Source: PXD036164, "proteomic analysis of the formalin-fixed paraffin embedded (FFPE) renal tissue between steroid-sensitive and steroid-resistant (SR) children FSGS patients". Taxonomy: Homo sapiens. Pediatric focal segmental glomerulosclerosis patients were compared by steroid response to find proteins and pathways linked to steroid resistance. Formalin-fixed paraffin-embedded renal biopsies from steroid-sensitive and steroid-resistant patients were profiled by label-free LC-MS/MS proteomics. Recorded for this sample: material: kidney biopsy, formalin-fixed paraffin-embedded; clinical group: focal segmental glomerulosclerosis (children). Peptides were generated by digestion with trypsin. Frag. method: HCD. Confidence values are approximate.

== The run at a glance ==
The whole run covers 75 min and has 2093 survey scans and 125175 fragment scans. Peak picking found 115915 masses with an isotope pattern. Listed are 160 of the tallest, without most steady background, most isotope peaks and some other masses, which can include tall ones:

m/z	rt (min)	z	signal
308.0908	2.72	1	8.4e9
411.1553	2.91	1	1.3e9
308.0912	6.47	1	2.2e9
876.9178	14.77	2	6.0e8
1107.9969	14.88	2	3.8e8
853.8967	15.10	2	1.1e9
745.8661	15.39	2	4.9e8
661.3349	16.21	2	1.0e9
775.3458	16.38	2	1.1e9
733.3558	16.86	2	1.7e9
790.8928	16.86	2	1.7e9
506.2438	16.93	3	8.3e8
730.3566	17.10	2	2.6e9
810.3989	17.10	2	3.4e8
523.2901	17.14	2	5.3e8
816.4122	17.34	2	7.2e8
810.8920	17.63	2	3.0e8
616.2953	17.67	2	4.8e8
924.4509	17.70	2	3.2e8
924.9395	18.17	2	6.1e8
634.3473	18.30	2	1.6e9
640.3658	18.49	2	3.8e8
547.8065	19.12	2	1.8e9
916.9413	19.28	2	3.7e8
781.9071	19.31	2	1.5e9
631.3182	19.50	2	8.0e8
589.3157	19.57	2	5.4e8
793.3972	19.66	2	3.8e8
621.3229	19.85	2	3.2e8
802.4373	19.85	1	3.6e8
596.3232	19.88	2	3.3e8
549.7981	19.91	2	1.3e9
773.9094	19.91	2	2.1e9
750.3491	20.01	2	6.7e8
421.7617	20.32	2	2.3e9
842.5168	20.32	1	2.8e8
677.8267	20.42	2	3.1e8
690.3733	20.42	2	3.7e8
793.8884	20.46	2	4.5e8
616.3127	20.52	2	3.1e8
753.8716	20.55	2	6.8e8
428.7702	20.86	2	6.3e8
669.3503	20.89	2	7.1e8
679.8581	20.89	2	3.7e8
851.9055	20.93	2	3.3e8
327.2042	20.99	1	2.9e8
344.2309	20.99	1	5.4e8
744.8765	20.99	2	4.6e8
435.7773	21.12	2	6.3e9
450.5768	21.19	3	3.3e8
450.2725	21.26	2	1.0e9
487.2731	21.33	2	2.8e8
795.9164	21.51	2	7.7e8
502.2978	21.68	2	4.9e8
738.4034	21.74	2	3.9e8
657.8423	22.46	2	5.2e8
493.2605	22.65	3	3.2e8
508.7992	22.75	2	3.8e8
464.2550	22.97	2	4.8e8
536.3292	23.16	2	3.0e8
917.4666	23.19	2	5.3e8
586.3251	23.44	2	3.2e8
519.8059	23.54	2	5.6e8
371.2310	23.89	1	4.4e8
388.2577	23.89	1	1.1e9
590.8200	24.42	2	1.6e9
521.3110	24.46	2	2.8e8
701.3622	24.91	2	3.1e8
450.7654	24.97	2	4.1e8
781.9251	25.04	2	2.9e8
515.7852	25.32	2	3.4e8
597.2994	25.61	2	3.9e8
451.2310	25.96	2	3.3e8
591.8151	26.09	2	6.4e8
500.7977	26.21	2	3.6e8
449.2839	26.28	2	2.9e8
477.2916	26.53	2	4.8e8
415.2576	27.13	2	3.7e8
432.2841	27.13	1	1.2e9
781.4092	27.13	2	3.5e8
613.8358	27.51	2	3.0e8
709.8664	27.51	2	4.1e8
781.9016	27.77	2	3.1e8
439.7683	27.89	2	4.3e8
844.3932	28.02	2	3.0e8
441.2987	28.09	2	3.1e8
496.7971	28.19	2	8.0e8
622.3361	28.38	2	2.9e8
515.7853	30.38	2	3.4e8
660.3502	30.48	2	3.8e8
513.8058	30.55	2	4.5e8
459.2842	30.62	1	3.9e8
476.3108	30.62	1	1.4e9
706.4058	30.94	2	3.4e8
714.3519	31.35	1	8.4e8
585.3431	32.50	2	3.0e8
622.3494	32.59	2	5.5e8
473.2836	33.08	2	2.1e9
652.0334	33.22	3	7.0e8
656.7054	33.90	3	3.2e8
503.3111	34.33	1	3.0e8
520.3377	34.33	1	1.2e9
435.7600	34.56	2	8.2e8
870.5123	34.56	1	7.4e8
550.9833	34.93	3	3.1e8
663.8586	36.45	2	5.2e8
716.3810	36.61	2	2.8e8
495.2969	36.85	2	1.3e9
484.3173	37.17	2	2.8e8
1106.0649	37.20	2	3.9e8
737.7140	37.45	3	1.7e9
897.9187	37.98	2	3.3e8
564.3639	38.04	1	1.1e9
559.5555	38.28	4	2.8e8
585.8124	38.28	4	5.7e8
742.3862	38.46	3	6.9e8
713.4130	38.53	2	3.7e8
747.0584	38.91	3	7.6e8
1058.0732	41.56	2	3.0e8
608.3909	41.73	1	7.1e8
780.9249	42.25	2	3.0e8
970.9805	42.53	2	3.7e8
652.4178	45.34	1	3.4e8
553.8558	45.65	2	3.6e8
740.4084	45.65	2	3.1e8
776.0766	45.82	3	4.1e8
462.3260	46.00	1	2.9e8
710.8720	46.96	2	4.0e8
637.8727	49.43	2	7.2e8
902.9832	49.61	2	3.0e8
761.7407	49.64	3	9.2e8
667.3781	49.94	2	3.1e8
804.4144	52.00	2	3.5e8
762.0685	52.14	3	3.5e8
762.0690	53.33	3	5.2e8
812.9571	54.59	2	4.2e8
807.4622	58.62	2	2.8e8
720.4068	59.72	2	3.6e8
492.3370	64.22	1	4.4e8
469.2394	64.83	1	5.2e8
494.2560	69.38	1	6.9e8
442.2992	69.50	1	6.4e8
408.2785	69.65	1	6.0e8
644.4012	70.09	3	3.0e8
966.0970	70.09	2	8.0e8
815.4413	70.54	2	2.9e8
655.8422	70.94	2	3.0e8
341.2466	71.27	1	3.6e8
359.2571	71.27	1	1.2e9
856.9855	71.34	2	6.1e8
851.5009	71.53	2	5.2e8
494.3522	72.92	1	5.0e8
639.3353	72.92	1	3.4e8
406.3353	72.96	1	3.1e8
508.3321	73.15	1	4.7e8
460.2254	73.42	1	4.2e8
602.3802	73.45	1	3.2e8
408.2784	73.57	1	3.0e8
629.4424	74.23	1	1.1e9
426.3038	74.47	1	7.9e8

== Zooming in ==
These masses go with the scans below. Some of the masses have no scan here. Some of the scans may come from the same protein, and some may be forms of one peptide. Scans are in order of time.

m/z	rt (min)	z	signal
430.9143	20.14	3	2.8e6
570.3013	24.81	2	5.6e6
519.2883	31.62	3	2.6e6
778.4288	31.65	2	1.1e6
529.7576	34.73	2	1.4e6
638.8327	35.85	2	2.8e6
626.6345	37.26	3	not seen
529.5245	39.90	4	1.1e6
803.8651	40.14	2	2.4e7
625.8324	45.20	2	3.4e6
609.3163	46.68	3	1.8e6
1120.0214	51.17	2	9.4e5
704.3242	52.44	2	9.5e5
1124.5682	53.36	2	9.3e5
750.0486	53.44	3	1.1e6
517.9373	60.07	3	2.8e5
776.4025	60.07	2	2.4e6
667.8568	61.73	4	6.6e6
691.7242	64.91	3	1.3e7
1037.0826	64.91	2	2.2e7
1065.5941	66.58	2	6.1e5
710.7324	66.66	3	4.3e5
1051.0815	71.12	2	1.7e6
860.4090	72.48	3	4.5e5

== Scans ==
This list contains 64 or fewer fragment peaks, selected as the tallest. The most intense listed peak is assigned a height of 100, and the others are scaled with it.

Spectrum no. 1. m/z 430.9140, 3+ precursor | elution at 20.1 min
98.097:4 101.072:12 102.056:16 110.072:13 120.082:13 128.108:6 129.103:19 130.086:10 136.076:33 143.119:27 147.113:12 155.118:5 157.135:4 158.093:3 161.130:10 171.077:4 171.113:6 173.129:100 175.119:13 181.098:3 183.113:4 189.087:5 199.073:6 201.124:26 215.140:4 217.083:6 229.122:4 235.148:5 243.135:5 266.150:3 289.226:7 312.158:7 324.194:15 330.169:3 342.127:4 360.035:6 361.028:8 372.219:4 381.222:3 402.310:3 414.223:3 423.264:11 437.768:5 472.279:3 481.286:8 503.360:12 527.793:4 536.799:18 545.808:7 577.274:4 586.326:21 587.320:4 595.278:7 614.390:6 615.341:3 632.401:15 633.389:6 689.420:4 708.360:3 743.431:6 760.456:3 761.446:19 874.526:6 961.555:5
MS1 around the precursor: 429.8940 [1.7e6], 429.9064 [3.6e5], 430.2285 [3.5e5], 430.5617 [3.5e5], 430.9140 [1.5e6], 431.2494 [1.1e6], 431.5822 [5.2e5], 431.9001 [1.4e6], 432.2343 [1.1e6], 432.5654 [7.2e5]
Explained peaks: y1 147.11; y2 289.23; y3 402.31; y4 503.36; y5 632.40; y6 761.45; y6++ 381.22; y7 874.53; y7++ 437.77; y8 961.56; y8++ 481.29; y9++ 545.81; b2 201.12; b3 330.17; y1-H2O 129.10; y1-NH3 130.09; y5-H2O 614.39; y6-H2O 743.43; y6-H2O++ 372.22; y8-H2O++ 472.28; y9-H2O++ 536.80; y10-H2O++ 586.33; b2-H2O 183.11; b3-H2O 312.16; a2 173.13; ES-CO internal 189.09; ES-H2O internal 199.07; TL internal 215.14; ES internal 217.08; VE internal 229.12; LE internal 243.14; immonium E 102.06
Peptide call: TVESLEETLK[Methyl]K 0.90

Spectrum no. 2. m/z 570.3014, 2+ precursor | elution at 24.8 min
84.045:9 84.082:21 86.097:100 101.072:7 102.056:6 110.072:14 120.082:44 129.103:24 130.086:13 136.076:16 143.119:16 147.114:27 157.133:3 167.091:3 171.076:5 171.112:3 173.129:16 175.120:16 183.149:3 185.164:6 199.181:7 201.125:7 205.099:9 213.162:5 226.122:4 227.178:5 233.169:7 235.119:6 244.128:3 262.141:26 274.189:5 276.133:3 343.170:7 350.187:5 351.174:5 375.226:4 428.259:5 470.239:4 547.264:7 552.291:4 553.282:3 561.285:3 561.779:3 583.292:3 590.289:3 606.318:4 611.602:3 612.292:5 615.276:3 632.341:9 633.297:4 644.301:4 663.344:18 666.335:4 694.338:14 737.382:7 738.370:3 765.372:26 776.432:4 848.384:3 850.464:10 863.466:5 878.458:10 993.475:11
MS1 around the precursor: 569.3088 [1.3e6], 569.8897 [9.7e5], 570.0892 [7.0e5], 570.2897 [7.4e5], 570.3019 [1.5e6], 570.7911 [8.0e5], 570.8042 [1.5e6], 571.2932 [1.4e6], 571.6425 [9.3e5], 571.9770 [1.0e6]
Explained peaks: y1 147.11; y2 262.14; y3 375.23; b3 343.17; b5 547.26; b6 694.34; b7 765.37; b8 878.46; b9 993.48; y1-H2O 129.10; y1-NH3 130.09; y2-H2O 244.13; y6-H2O 632.34; a6 666.34; a7 737.38; a8 850.46; parent-NH3++ 561.78; FG internal 205.10; GFA internal 276.13; immonium K-NH3 84.08; immonium L/I 86.10; immonium F 120.08
Peptide call: RADFGFAIDK 0.99

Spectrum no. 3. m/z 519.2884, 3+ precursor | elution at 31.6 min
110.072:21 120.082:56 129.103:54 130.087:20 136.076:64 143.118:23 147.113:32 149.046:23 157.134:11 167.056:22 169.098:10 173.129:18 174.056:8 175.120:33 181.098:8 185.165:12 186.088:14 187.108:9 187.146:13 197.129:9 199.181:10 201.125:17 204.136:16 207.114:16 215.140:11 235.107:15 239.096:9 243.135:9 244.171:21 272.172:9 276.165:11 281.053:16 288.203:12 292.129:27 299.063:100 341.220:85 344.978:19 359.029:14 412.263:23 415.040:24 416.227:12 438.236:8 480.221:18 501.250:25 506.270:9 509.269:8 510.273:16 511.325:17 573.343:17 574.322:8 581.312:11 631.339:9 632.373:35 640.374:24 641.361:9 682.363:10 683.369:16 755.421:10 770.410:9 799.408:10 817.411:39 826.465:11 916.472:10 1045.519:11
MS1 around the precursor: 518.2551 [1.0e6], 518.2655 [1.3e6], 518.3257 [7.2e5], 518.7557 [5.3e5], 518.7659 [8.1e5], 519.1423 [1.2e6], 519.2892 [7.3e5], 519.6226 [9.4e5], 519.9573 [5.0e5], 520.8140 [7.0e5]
Explained peaks: y1 147.11; y3 341.22; y4 412.26; y5 511.33; y6 640.37; b5 573.34; b7 817.41; b8 916.47; b9 1045.52; y1-H2O 129.10; y1-NH3 130.09; b7-H2O 799.41; immonium F 120.08
Peptide call: KPFSIEDVEVAPPK 0.99

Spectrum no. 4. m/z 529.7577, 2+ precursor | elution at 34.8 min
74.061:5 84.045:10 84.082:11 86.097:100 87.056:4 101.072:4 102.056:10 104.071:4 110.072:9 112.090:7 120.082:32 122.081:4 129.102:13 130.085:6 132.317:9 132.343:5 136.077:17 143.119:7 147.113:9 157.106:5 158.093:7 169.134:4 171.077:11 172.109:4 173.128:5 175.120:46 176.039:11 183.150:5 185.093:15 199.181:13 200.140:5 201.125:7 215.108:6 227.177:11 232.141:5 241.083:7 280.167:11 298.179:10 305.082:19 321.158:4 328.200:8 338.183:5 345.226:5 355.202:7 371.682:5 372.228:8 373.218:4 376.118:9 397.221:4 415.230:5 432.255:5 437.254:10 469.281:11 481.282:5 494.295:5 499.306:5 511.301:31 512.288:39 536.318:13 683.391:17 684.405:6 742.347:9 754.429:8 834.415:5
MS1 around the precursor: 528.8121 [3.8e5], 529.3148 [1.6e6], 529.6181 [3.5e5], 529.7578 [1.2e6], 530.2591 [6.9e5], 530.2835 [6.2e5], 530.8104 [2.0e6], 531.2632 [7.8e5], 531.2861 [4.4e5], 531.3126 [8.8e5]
Explained peaks: y1 175.12; y2 338.18; y3 437.25; y4 536.32; y5 683.39; y6 754.43; b1 176.04; b2 305.08; b3 376.12; y1-NH3 158.09; y2-NH3 321.16; b2-CH4SO 241.08; immonium E-H2O 84.05; immonium E 102.06; immonium F 120.08; immonium Y 136.08
Peptide call: [Formyl]-M[Oxidation]EAFVVYR 0.90

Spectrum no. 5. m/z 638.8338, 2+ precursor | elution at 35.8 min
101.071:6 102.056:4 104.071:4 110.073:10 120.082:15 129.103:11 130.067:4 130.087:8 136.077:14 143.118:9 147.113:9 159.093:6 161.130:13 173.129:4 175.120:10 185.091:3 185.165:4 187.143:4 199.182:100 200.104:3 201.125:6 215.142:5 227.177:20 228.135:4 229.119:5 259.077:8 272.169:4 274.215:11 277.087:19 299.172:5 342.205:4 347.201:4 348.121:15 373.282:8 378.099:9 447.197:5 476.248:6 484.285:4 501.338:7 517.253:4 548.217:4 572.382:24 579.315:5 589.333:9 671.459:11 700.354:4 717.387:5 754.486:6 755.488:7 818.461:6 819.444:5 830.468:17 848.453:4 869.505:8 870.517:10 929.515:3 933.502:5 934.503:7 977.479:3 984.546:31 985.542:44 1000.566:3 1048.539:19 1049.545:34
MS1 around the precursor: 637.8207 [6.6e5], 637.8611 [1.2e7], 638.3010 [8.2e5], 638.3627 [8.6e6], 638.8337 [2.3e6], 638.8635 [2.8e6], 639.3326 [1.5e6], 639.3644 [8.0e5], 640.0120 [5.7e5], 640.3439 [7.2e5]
Explained peaks: y1 147.11; y6 717.39; y7 830.47; y8 929.52; y9 1000.57; b2 277.09; b3 348.12; b4 447.20; y1-H2O 129.10; y1-NH3 130.09; y6-NH3 700.35; b2-H2O 259.08; a1 102.06; immonium Q 101.07
Peptide call: [Formyl]-TM[Oxidation]AVLQIEAEK 0.90

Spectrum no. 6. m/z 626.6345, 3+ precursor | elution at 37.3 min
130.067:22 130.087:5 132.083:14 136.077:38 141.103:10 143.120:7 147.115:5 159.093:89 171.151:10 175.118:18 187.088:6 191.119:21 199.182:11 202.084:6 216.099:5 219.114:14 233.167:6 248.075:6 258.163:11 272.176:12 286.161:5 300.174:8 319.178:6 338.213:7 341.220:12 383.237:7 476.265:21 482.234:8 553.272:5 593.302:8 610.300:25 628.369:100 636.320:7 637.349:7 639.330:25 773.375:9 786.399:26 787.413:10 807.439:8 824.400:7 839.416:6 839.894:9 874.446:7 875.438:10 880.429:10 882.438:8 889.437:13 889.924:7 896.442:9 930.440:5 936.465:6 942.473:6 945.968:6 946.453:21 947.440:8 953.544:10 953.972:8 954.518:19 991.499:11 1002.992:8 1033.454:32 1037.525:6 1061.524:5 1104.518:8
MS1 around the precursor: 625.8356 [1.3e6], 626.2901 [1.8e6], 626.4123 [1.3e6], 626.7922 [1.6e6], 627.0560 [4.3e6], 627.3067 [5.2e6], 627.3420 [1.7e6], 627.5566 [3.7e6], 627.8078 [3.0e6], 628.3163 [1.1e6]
Explained peaks: y1 175.12; y3 319.18; y4 482.23; y5 553.27; y6 610.30; b9 942.47; y9-H2O 1033.45; immonium Y 136.08
Peptide call: GPAPVLEYDYYGAYGSR 0.90

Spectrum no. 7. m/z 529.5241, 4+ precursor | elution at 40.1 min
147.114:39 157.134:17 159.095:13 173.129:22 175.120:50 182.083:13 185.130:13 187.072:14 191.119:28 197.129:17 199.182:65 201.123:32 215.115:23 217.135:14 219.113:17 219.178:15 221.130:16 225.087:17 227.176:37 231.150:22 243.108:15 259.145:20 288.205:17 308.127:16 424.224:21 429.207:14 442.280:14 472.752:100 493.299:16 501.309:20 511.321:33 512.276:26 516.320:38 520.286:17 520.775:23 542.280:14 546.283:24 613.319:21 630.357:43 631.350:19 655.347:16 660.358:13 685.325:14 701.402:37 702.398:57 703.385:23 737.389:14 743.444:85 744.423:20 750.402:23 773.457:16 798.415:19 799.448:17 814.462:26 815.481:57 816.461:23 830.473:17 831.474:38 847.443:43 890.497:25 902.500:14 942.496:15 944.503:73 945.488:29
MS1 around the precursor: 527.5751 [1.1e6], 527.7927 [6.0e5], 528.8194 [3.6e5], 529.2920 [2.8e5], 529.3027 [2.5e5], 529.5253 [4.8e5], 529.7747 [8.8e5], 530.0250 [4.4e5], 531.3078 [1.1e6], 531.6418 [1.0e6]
Explained peaks: y1 147.11; y5 613.32; y6 750.40; y7 847.44; y7++ 424.22; y8 944.50; y8++ 472.75; y9++ 546.28; y11++ 655.35; b2 227.18; b5 542.28; a2 199.18
Peptide call: LLADEYTFAFPPHHDTIK 0.99

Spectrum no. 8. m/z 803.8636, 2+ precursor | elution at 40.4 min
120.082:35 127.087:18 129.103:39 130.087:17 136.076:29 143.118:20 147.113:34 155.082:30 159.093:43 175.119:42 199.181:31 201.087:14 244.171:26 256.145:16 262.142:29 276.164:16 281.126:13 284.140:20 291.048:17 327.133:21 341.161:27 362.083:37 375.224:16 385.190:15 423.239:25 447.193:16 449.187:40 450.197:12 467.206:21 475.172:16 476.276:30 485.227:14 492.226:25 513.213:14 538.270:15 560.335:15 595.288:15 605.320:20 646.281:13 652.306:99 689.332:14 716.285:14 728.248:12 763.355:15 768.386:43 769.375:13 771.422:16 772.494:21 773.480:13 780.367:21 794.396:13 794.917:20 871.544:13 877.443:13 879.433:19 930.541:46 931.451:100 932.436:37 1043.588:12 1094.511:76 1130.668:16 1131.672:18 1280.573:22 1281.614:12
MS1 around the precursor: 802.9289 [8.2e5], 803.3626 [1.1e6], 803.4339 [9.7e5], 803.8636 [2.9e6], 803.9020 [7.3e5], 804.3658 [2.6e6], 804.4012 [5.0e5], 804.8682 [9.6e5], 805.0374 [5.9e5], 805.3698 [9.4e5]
Explained peaks: y1 147.11; y2 262.14; y3 375.22; y4 476.28; y5 605.32; y6 768.39; y7 931.45; y8 1094.51; y10++ 689.33; b4 327.13; b5 513.21; y1-H2O 129.10; y1-NH3 130.09; GPW internal 341.16; immonium Y 136.08; immonium W 159.09
Peptide call: GDGPWYYYETIDK 0.99

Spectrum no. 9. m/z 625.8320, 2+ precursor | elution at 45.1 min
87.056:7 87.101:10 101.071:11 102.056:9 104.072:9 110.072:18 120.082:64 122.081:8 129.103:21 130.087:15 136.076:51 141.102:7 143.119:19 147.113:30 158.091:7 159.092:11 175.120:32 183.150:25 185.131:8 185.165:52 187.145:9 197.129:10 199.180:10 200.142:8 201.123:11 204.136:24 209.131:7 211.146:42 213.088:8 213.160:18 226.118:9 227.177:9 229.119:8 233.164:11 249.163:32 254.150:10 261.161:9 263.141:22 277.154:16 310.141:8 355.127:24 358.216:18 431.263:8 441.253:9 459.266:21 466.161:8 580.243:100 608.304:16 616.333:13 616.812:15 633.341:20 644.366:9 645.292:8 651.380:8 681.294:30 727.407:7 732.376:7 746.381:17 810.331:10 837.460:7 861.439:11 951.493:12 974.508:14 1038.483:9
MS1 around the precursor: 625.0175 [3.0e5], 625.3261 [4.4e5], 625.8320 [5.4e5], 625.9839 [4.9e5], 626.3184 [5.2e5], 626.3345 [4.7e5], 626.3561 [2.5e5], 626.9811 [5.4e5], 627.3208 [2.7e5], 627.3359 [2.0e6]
Explained peaks: y1 147.11; y2 204.14; y3 355.13; y5 580.24; y6 681.29; y9 1038.48; b2 213.16; y1-H2O 129.10; y1-NH3 130.09; y4-NH3 466.16; y7-H2O 810.33; a2 185.17; parent-H2O++ 616.81; PLF internal 358.22; PLFT internal 459.27; immonium Q 101.07; immonium F 120.08
Peptide call: VIPLFTPQC[Trioxidation]GK 0.90

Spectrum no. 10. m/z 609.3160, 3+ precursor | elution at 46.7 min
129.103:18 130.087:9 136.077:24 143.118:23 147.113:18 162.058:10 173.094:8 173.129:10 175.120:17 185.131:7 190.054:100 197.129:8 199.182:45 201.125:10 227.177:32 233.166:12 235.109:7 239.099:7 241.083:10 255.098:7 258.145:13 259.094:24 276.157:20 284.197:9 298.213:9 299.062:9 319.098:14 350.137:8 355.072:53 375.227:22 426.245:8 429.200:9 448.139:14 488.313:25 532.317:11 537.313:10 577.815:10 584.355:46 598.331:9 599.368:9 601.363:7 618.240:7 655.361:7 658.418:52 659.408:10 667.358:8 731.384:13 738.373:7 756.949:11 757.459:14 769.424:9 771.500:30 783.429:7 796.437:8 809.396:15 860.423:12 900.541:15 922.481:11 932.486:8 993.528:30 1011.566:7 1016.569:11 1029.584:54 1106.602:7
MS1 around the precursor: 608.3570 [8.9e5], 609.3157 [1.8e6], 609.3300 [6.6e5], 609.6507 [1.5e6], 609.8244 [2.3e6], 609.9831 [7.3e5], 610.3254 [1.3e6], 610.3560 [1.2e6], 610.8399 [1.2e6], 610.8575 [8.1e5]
Explained peaks: y1 175.12; y5 584.36; y6 731.38; y7 860.42; b2 227.18; y7-CH4SO 796.44; a2 199.18; immonium Y 136.08
Peptide call: LLFSDVYQEM[Oxidation]PAQLR 0.80

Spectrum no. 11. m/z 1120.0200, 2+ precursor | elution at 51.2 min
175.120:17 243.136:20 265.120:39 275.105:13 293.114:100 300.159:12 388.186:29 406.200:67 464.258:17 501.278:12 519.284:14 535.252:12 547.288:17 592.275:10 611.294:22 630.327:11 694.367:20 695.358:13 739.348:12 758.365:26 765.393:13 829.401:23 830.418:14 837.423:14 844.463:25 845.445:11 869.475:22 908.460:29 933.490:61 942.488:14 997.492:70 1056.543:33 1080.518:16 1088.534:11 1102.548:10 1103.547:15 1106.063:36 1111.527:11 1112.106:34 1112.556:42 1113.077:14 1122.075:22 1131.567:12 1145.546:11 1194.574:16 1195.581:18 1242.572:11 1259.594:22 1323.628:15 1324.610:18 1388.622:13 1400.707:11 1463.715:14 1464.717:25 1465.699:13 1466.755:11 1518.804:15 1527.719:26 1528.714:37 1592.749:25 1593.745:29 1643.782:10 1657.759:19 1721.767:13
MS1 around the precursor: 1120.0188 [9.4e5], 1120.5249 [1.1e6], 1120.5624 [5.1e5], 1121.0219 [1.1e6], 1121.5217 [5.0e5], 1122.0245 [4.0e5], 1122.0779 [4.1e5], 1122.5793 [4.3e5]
Explained peaks: y5 611.29; y6 758.37; y7 829.40; y9 997.49; b2 293.11; b3 406.20; b4 519.28; y11-CH4SO 1194.57; b2-H2O 275.11; b3-H2O 388.19; b4-H2O 501.28; a2 265.12; IEG internal 300.16; y11-CH4SO 13C 1195.58
Peptide call: EYIIEGFENM[Oxidation]PAAFMGM[Dioxidation]LK 0.20; alternatively EYIIEGFENM[Oxidation]PAAFM[Dioxidation]GMLK 0.15
Positional isomers that this scan does not fully resolve.

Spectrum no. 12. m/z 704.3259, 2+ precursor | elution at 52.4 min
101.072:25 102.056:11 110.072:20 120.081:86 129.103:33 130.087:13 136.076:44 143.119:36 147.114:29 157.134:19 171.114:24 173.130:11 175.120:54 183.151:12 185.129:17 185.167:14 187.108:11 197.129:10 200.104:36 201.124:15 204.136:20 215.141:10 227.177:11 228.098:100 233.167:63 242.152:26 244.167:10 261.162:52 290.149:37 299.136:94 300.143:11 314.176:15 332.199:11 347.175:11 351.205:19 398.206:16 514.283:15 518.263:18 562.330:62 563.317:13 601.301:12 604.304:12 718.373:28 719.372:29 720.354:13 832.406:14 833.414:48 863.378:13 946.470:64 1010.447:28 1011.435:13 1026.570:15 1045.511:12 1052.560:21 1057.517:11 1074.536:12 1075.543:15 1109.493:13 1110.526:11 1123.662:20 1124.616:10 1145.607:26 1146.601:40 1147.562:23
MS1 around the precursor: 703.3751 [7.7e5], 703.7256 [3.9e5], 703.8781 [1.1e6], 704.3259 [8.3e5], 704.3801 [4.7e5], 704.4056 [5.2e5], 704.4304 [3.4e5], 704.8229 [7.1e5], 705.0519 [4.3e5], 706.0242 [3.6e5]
Explained peaks: y1 147.11; y2 204.14; y3 351.21; y5 601.30; y7 863.38; y8 1010.45; y9 1109.49; b3 228.10; b4 299.14; b5 398.21; y1-H2O 129.10; y1-NH3 130.09; y2-NH3 187.11; y9-CH4SO 1045.51; a3 200.10; AAV internal 242.15; immonium F 120.08; immonium Y 136.08
Peptide call: [Formyl]-GAAAVFDM[Oxidation]SYFGK 0.80

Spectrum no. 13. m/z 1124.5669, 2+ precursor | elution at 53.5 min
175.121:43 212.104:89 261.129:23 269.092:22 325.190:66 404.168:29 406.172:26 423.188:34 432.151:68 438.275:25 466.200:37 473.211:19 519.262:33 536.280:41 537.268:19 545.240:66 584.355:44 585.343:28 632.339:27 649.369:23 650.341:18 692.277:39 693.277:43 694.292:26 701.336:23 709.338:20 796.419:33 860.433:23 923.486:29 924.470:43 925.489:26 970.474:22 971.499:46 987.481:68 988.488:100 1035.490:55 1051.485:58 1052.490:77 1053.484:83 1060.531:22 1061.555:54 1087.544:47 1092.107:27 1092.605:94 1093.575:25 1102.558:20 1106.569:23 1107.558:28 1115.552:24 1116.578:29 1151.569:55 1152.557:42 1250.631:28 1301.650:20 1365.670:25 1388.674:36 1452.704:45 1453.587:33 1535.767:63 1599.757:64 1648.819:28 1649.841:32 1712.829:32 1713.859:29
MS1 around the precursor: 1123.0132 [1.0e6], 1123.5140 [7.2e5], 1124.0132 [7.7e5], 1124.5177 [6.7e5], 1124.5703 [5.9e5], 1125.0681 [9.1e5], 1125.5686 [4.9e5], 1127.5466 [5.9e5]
Explained peaks: y1 175.12; y5 584.36; y7 860.43; y8 988.49; y9 1151.57; y10 1250.63; y11 1365.67; y12 1452.70; y13 1599.76; y14 1712.83; y16++ 970.47; b2 212.10; b5 536.28; b6 649.37; b12 1388.67; y11-CH4SO 1301.65; y13-CH4SO 1535.77; b4-NH3 406.17; b5-NH3 519.26; b6-NH3 632.34; parent-H2O++ 1115.55; PNL internal 325.19; PNLL internal 438.28; PNLLF internal 585.34
Peptide call: PNPNLLFSDVYQEM[Oxidation]PAQLR 0.98

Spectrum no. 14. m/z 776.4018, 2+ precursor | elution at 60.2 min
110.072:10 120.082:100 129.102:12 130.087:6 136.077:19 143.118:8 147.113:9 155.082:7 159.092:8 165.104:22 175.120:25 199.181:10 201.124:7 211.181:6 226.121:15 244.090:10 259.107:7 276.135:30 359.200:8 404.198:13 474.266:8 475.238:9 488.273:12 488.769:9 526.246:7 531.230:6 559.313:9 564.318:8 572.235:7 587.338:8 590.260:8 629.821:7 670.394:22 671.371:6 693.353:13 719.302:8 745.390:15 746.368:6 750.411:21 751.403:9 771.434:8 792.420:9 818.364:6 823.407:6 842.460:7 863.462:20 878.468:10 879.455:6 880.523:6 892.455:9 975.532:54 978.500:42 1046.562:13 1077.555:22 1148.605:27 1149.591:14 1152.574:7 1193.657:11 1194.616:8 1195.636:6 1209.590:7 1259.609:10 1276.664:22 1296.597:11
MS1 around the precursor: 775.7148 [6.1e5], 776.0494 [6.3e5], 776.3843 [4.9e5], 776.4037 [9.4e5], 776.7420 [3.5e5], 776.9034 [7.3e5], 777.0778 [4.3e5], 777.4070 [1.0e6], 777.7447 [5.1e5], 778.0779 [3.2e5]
Explained peaks: y1 175.12; y4 564.32; y5 693.35; y6 792.42; y7 863.46; y8 978.50; y9 1077.56; y10 1148.61; y11 1276.66; b2 276.14; b3 404.20; b4 475.24; y11-NH3 1259.61; y11-H2O++ 629.82; b2-NH3 259.11; immonium F 120.08
Peptide call: FQQAVDAVEEFLR 0.99

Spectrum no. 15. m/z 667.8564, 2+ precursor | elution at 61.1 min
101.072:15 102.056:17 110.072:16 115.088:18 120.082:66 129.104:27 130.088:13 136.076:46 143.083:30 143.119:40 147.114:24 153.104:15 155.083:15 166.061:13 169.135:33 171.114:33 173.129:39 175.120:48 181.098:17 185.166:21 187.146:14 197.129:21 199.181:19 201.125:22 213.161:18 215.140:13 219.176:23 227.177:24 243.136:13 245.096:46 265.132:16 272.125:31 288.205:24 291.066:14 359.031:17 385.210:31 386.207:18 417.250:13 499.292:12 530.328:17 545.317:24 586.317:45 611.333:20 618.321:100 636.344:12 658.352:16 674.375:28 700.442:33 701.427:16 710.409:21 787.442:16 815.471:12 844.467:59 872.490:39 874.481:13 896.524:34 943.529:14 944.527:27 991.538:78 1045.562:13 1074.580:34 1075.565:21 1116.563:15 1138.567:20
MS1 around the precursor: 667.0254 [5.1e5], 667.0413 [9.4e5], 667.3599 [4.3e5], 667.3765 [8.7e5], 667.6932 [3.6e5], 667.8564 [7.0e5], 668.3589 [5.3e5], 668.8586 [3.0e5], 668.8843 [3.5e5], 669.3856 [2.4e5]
Explained peaks: y1 175.12; y4 545.32; y5 674.38; y6 787.44; y7 844.47; y8 991.54; y9 1138.57; y10++ 618.32; b2 197.13; y9-CH4SO 1074.58; y10-CH4SO++ 586.32; a2 169.14; immonium E 102.06; immonium F 120.08
Peptide call: VPM[Oxidation]FGLEAIWR 0.99
Likely also present: AAELIANSLATAGDGLIELR (3+, m/z 666.71): b2 143.08; b3 272.13; y2 288.21; b4 385.21; y4 530.33; y6 700.44; y8 872.49; y9 943.53

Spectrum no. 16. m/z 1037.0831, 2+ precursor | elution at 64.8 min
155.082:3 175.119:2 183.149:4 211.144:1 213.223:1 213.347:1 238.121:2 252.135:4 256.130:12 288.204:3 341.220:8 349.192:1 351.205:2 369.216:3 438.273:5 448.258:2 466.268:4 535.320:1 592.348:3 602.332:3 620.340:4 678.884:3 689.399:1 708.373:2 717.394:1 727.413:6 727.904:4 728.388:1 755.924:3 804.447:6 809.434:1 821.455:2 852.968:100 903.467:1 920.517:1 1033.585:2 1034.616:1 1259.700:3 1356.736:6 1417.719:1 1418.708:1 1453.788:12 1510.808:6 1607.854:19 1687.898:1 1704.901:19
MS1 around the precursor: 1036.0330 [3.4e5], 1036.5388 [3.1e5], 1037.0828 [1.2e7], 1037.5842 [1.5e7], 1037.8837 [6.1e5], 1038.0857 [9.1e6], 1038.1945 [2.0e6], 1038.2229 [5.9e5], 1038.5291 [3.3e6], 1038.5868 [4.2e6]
Explained peaks: y1 175.12; y2 288.20; y5 708.37; y6 821.46; y7 920.52; y8 1033.59; y10 1259.70; y11 1356.74; y11++ 678.88; y12 1453.79; y12++ 727.41; y13 1510.81; y13++ 755.92; y14 1607.85; y14++ 804.45; y15 1704.90; y15++ 852.97; b3 256.13; b4 369.22; b5 466.27; b7 620.34; b8 717.39; y15-NH3 1687.90; b3-H2O 238.12; b4-H2O 351.21; b5-H2O 448.26; b7-H2O 602.33; a4 341.22; a5 438.27; a7 592.35; a8 689.40; GP internal 155.08; PL-CO internal 183.15; PL internal 211.14; PPG internal 252.14
Peptide call: TGPLPPGPPPEIVIYQELR 0.99

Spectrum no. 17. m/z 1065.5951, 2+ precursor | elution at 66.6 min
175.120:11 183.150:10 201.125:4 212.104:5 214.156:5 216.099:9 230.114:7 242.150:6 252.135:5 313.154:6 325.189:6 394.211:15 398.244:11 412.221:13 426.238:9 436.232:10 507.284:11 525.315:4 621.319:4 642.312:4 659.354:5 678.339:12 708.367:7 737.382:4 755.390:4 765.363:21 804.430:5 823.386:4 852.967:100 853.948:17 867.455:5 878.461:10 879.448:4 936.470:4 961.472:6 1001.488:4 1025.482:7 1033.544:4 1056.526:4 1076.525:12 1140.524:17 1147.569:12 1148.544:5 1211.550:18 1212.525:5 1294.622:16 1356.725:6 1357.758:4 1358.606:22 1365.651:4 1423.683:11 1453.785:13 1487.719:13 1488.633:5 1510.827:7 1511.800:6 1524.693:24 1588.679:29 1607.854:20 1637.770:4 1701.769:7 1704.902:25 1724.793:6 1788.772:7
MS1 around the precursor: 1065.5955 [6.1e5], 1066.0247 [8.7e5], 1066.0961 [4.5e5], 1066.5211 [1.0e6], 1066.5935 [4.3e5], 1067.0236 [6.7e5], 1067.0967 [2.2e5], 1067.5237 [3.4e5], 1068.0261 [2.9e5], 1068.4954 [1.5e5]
Compared with scan 16, this peptide measures about 57.02 Da heavier. Shared peaks include scan 16's y5, y11, y12, y13, y14, y14++, y15 and y15++. Shifted by that mass: scan 16's b3 to 313.15, b4 to 426.24.
Explained peaks: y1 175.12; y5 708.37; y11 1356.73; y12 1453.79; y13 1510.83; y14 1607.85; y14++ 804.43; y15 1704.90; y15++ 852.97; b2 216.10; b3 313.15; b4 426.24; b7-H2O 659.35; PPG internal 252.14
Peptide call: [Carbamidomethyl]-TGPLPPGPPPEIVIYQELR 0.70

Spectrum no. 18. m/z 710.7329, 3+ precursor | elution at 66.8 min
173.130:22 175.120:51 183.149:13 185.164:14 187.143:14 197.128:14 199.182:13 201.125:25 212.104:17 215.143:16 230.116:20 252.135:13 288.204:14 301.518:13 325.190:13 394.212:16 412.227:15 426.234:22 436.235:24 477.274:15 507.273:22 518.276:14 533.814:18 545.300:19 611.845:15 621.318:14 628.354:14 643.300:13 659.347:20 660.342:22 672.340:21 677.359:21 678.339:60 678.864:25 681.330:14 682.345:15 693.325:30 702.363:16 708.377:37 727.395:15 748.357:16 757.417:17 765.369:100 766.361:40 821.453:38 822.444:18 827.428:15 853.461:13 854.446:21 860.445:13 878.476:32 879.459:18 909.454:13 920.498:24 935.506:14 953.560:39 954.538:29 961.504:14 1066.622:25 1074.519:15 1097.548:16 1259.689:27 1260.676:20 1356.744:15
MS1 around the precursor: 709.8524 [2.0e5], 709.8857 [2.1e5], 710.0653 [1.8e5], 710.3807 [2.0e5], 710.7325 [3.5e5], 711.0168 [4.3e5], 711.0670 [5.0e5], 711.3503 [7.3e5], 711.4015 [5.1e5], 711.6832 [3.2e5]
Relative to scan 16, this peptide measures about 57.03 Da heavier. The peaks in common include that scan's y1, y2, y5, y6, y10 and y11. Shifted by that mass: scan 16's b4 to 426.23, b7 to 677.36.
Explained peaks: y1 175.12; y2 288.20; y4 545.30; y5 708.38; y6 821.45; y10 1259.69; y11 1356.74; y12++ 727.40; b4 426.23; b7 677.36; b11 1097.55; b7-H2O 659.35; b9-H2O 853.46; PPG internal 252.14
Peptide call: [Carbamidomethyl]-TGPLPPGPPPEIVIYQELR 0.60

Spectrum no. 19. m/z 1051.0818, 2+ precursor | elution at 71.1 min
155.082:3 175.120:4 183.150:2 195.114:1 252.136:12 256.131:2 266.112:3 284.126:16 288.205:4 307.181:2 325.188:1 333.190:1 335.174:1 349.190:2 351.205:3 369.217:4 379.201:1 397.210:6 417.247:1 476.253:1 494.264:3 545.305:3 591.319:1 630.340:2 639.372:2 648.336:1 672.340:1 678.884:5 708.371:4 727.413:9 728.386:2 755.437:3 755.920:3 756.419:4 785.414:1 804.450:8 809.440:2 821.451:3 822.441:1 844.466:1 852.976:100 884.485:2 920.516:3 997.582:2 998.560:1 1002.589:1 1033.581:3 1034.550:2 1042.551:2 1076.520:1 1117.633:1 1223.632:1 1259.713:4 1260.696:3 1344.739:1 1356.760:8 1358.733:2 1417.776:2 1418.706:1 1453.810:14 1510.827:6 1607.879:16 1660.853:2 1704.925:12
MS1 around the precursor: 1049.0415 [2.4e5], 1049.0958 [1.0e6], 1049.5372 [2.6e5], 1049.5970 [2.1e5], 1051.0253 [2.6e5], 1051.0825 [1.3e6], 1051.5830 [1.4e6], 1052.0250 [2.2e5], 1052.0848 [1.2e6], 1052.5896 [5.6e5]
Compared with scan 16, the neutral mass is about 28.00 Da heavier. The peaks in common include that scan's y12, y12++, y13, y13++, y14, y14++, y15 and y15++. Moved by the same mass: scan 16's b3 to 284.13, b4 to 397.21, b5 to 494.26, b7 to 648.34.
Explained peaks: y1 175.12; y2 288.21; y3 417.25; y4 545.31; y5 708.37; y6 821.45; y7 920.52; y10 1259.71; y11 1356.76; y11++ 678.88; y12 1453.81; y12++ 727.41; y13 1510.83; y13++ 755.92; y14 1607.88; y14++ 804.45; y15 1704.93; y15++ 852.98; b3 284.13; b4 397.21; b5 494.26; b6 591.32; b7 648.34; y15-NH3++ 844.47; b3-H2O 266.11; b4-H2O 379.20; b5-H2O 476.25; b7-H2O 630.34; a3 256.13; a4 369.22; parent-NH3++ 1042.55; GP internal 155.08; PP internal 195.11; PPG internal 252.14; PPGP internal 349.19; y13++ 13C 756.42
Peptide call: [Formyl]-TGPLPPGPPPEIVIYQELR 0.75

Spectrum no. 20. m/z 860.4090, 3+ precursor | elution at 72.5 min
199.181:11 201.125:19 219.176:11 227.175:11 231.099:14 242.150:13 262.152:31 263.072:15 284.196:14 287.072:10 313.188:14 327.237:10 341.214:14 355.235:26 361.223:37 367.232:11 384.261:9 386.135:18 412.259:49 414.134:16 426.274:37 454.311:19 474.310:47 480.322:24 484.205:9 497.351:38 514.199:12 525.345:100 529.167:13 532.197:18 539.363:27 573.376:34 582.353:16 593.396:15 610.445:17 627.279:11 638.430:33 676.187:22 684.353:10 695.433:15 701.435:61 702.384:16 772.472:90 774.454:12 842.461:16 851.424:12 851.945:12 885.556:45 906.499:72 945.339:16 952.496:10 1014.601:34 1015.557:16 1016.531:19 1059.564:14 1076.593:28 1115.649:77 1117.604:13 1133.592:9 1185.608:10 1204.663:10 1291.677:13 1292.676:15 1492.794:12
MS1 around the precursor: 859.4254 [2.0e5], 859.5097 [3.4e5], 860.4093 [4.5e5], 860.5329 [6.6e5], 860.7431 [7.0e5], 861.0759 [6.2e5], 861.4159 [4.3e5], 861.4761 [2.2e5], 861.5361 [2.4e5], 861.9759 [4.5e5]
Explained peaks: y2 262.15; y3 361.22; y4 474.31; y5 573.38; y6 701.44; y7 772.47; y8 885.56; y9 1014.60; y10 1115.65; b3 414.13; b4 529.17; b8-H2O 945.34; a2 287.07; LAQ internal 313.19; LAQV internal 412.26
Peptide call: C[Trioxidation]YVDM[Oxidation]STVDADTVTELAQVIVSR 0.85

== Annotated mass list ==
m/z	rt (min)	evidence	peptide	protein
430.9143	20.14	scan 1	TVESLEETLK[Methyl]K	PTGR1
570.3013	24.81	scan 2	RADFGFAIDK	SARDH
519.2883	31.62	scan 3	KPFSIEDVEVAPPK	ADH1B
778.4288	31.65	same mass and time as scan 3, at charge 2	KPFSIEDVEVAPPK	ADH1B
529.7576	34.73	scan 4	[Formyl]-M[Oxidation]EAFVVYR	PTGR1
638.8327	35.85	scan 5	[Formyl]-TM[Oxidation]AVLQIEAEK	NDUFB5
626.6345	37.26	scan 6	GPAPVLEYDYYGAYGSR	SARDH
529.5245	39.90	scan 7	LLADEYTFAFPPHHDTIK	SARDH
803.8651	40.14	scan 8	GDGPWYYYETIDK	NDUFB5
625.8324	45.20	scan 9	VIPLFTPQC[Trioxidation]GK	ADH1B (or a close relative)
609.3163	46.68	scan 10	LLFSDVYQEM[Oxidation]PAQLR (uncertain)	BCKDHA, if the peptide is right
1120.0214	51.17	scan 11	EYIIEGFENM[Oxidation]PAAFMGM[Dioxidation]LK (only a guess)	PTGR1, if the peptide is right
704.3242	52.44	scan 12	[Formyl]-GAAAVFDM[Oxidation]SYFGK (uncertain)	SARDH, if the peptide is right
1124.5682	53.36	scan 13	PNPNLLFSDVYQEM[Oxidation]PAQLR	BCKDHA
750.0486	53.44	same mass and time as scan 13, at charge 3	PNPNLLFSDVYQEM[Oxidation]PAQLR	BCKDHA
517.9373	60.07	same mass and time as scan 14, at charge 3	FQQAVDAVEEFLR	GLYR1
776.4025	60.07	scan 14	FQQAVDAVEEFLR	GLYR1
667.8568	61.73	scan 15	VPM[Oxidation]FGLEAIWR	SARDH
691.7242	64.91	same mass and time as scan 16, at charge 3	TGPLPPGPPPEIVIYQELR	PTGR1
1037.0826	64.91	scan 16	TGPLPPGPPPEIVIYQELR	PTGR1
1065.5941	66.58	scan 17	[Carbamidomethyl]-TGPLPPGPPPEIVIYQELR (uncertain)	PTGR1, if the peptide is right
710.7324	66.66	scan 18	[Carbamidomethyl]-TGPLPPGPPPEIVIYQELR (uncertain)	PTGR1, if the peptide is right
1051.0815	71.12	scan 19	[Formyl]-TGPLPPGPPPEIVIYQELR (uncertain)	PTGR1, if the peptide is right
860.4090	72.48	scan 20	C[Trioxidation]YVDM[Oxidation]STVDADTVTELAQVIVSR	GLYR1

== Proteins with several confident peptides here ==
- Scans 1, 4 and 16: 3 peptides of Prostaglandin reductase 1 (PTGR1, Q14914). These scans cover residues 195-205 and 248-274 of its 329 residues. Scans 11, 17, 18 and 19 may belong here too.
- Scans 2, 6, 7 and 15: 4 peptides of Sarcosine dehydrogenase, mitochondrial (SARDH, Q9UL12). These scans cover residues 515-531, 541-558, 834-844 and 854-863 of its 918 residues. Scan 12 may belong here too.
- Scans 3 and 9: 2 peptides of All-trans-retinol dehydrogenase [NAD(+)] ADH1B (ADH1B, P00325). These scans cover residues 20-33 and 90-100 of its 375 residues. 1 of the peptides could also come from a close relative.
- Scans 5 and 8: 2 peptides of NADH dehydrogenase [ubiquinone] 1 beta subcomplex subunit 5, mitochondrial (NDUFB5, O43674). These scans cover residues 136-146 and 164-176 of its 189 residues.
- Scans 14 and 20: 2 peptides of Cytokine-like nuclear factor N-PAC (GLYR1, Q49A26). These scans cover residues 79-91 and 356-378 of its 553 residues.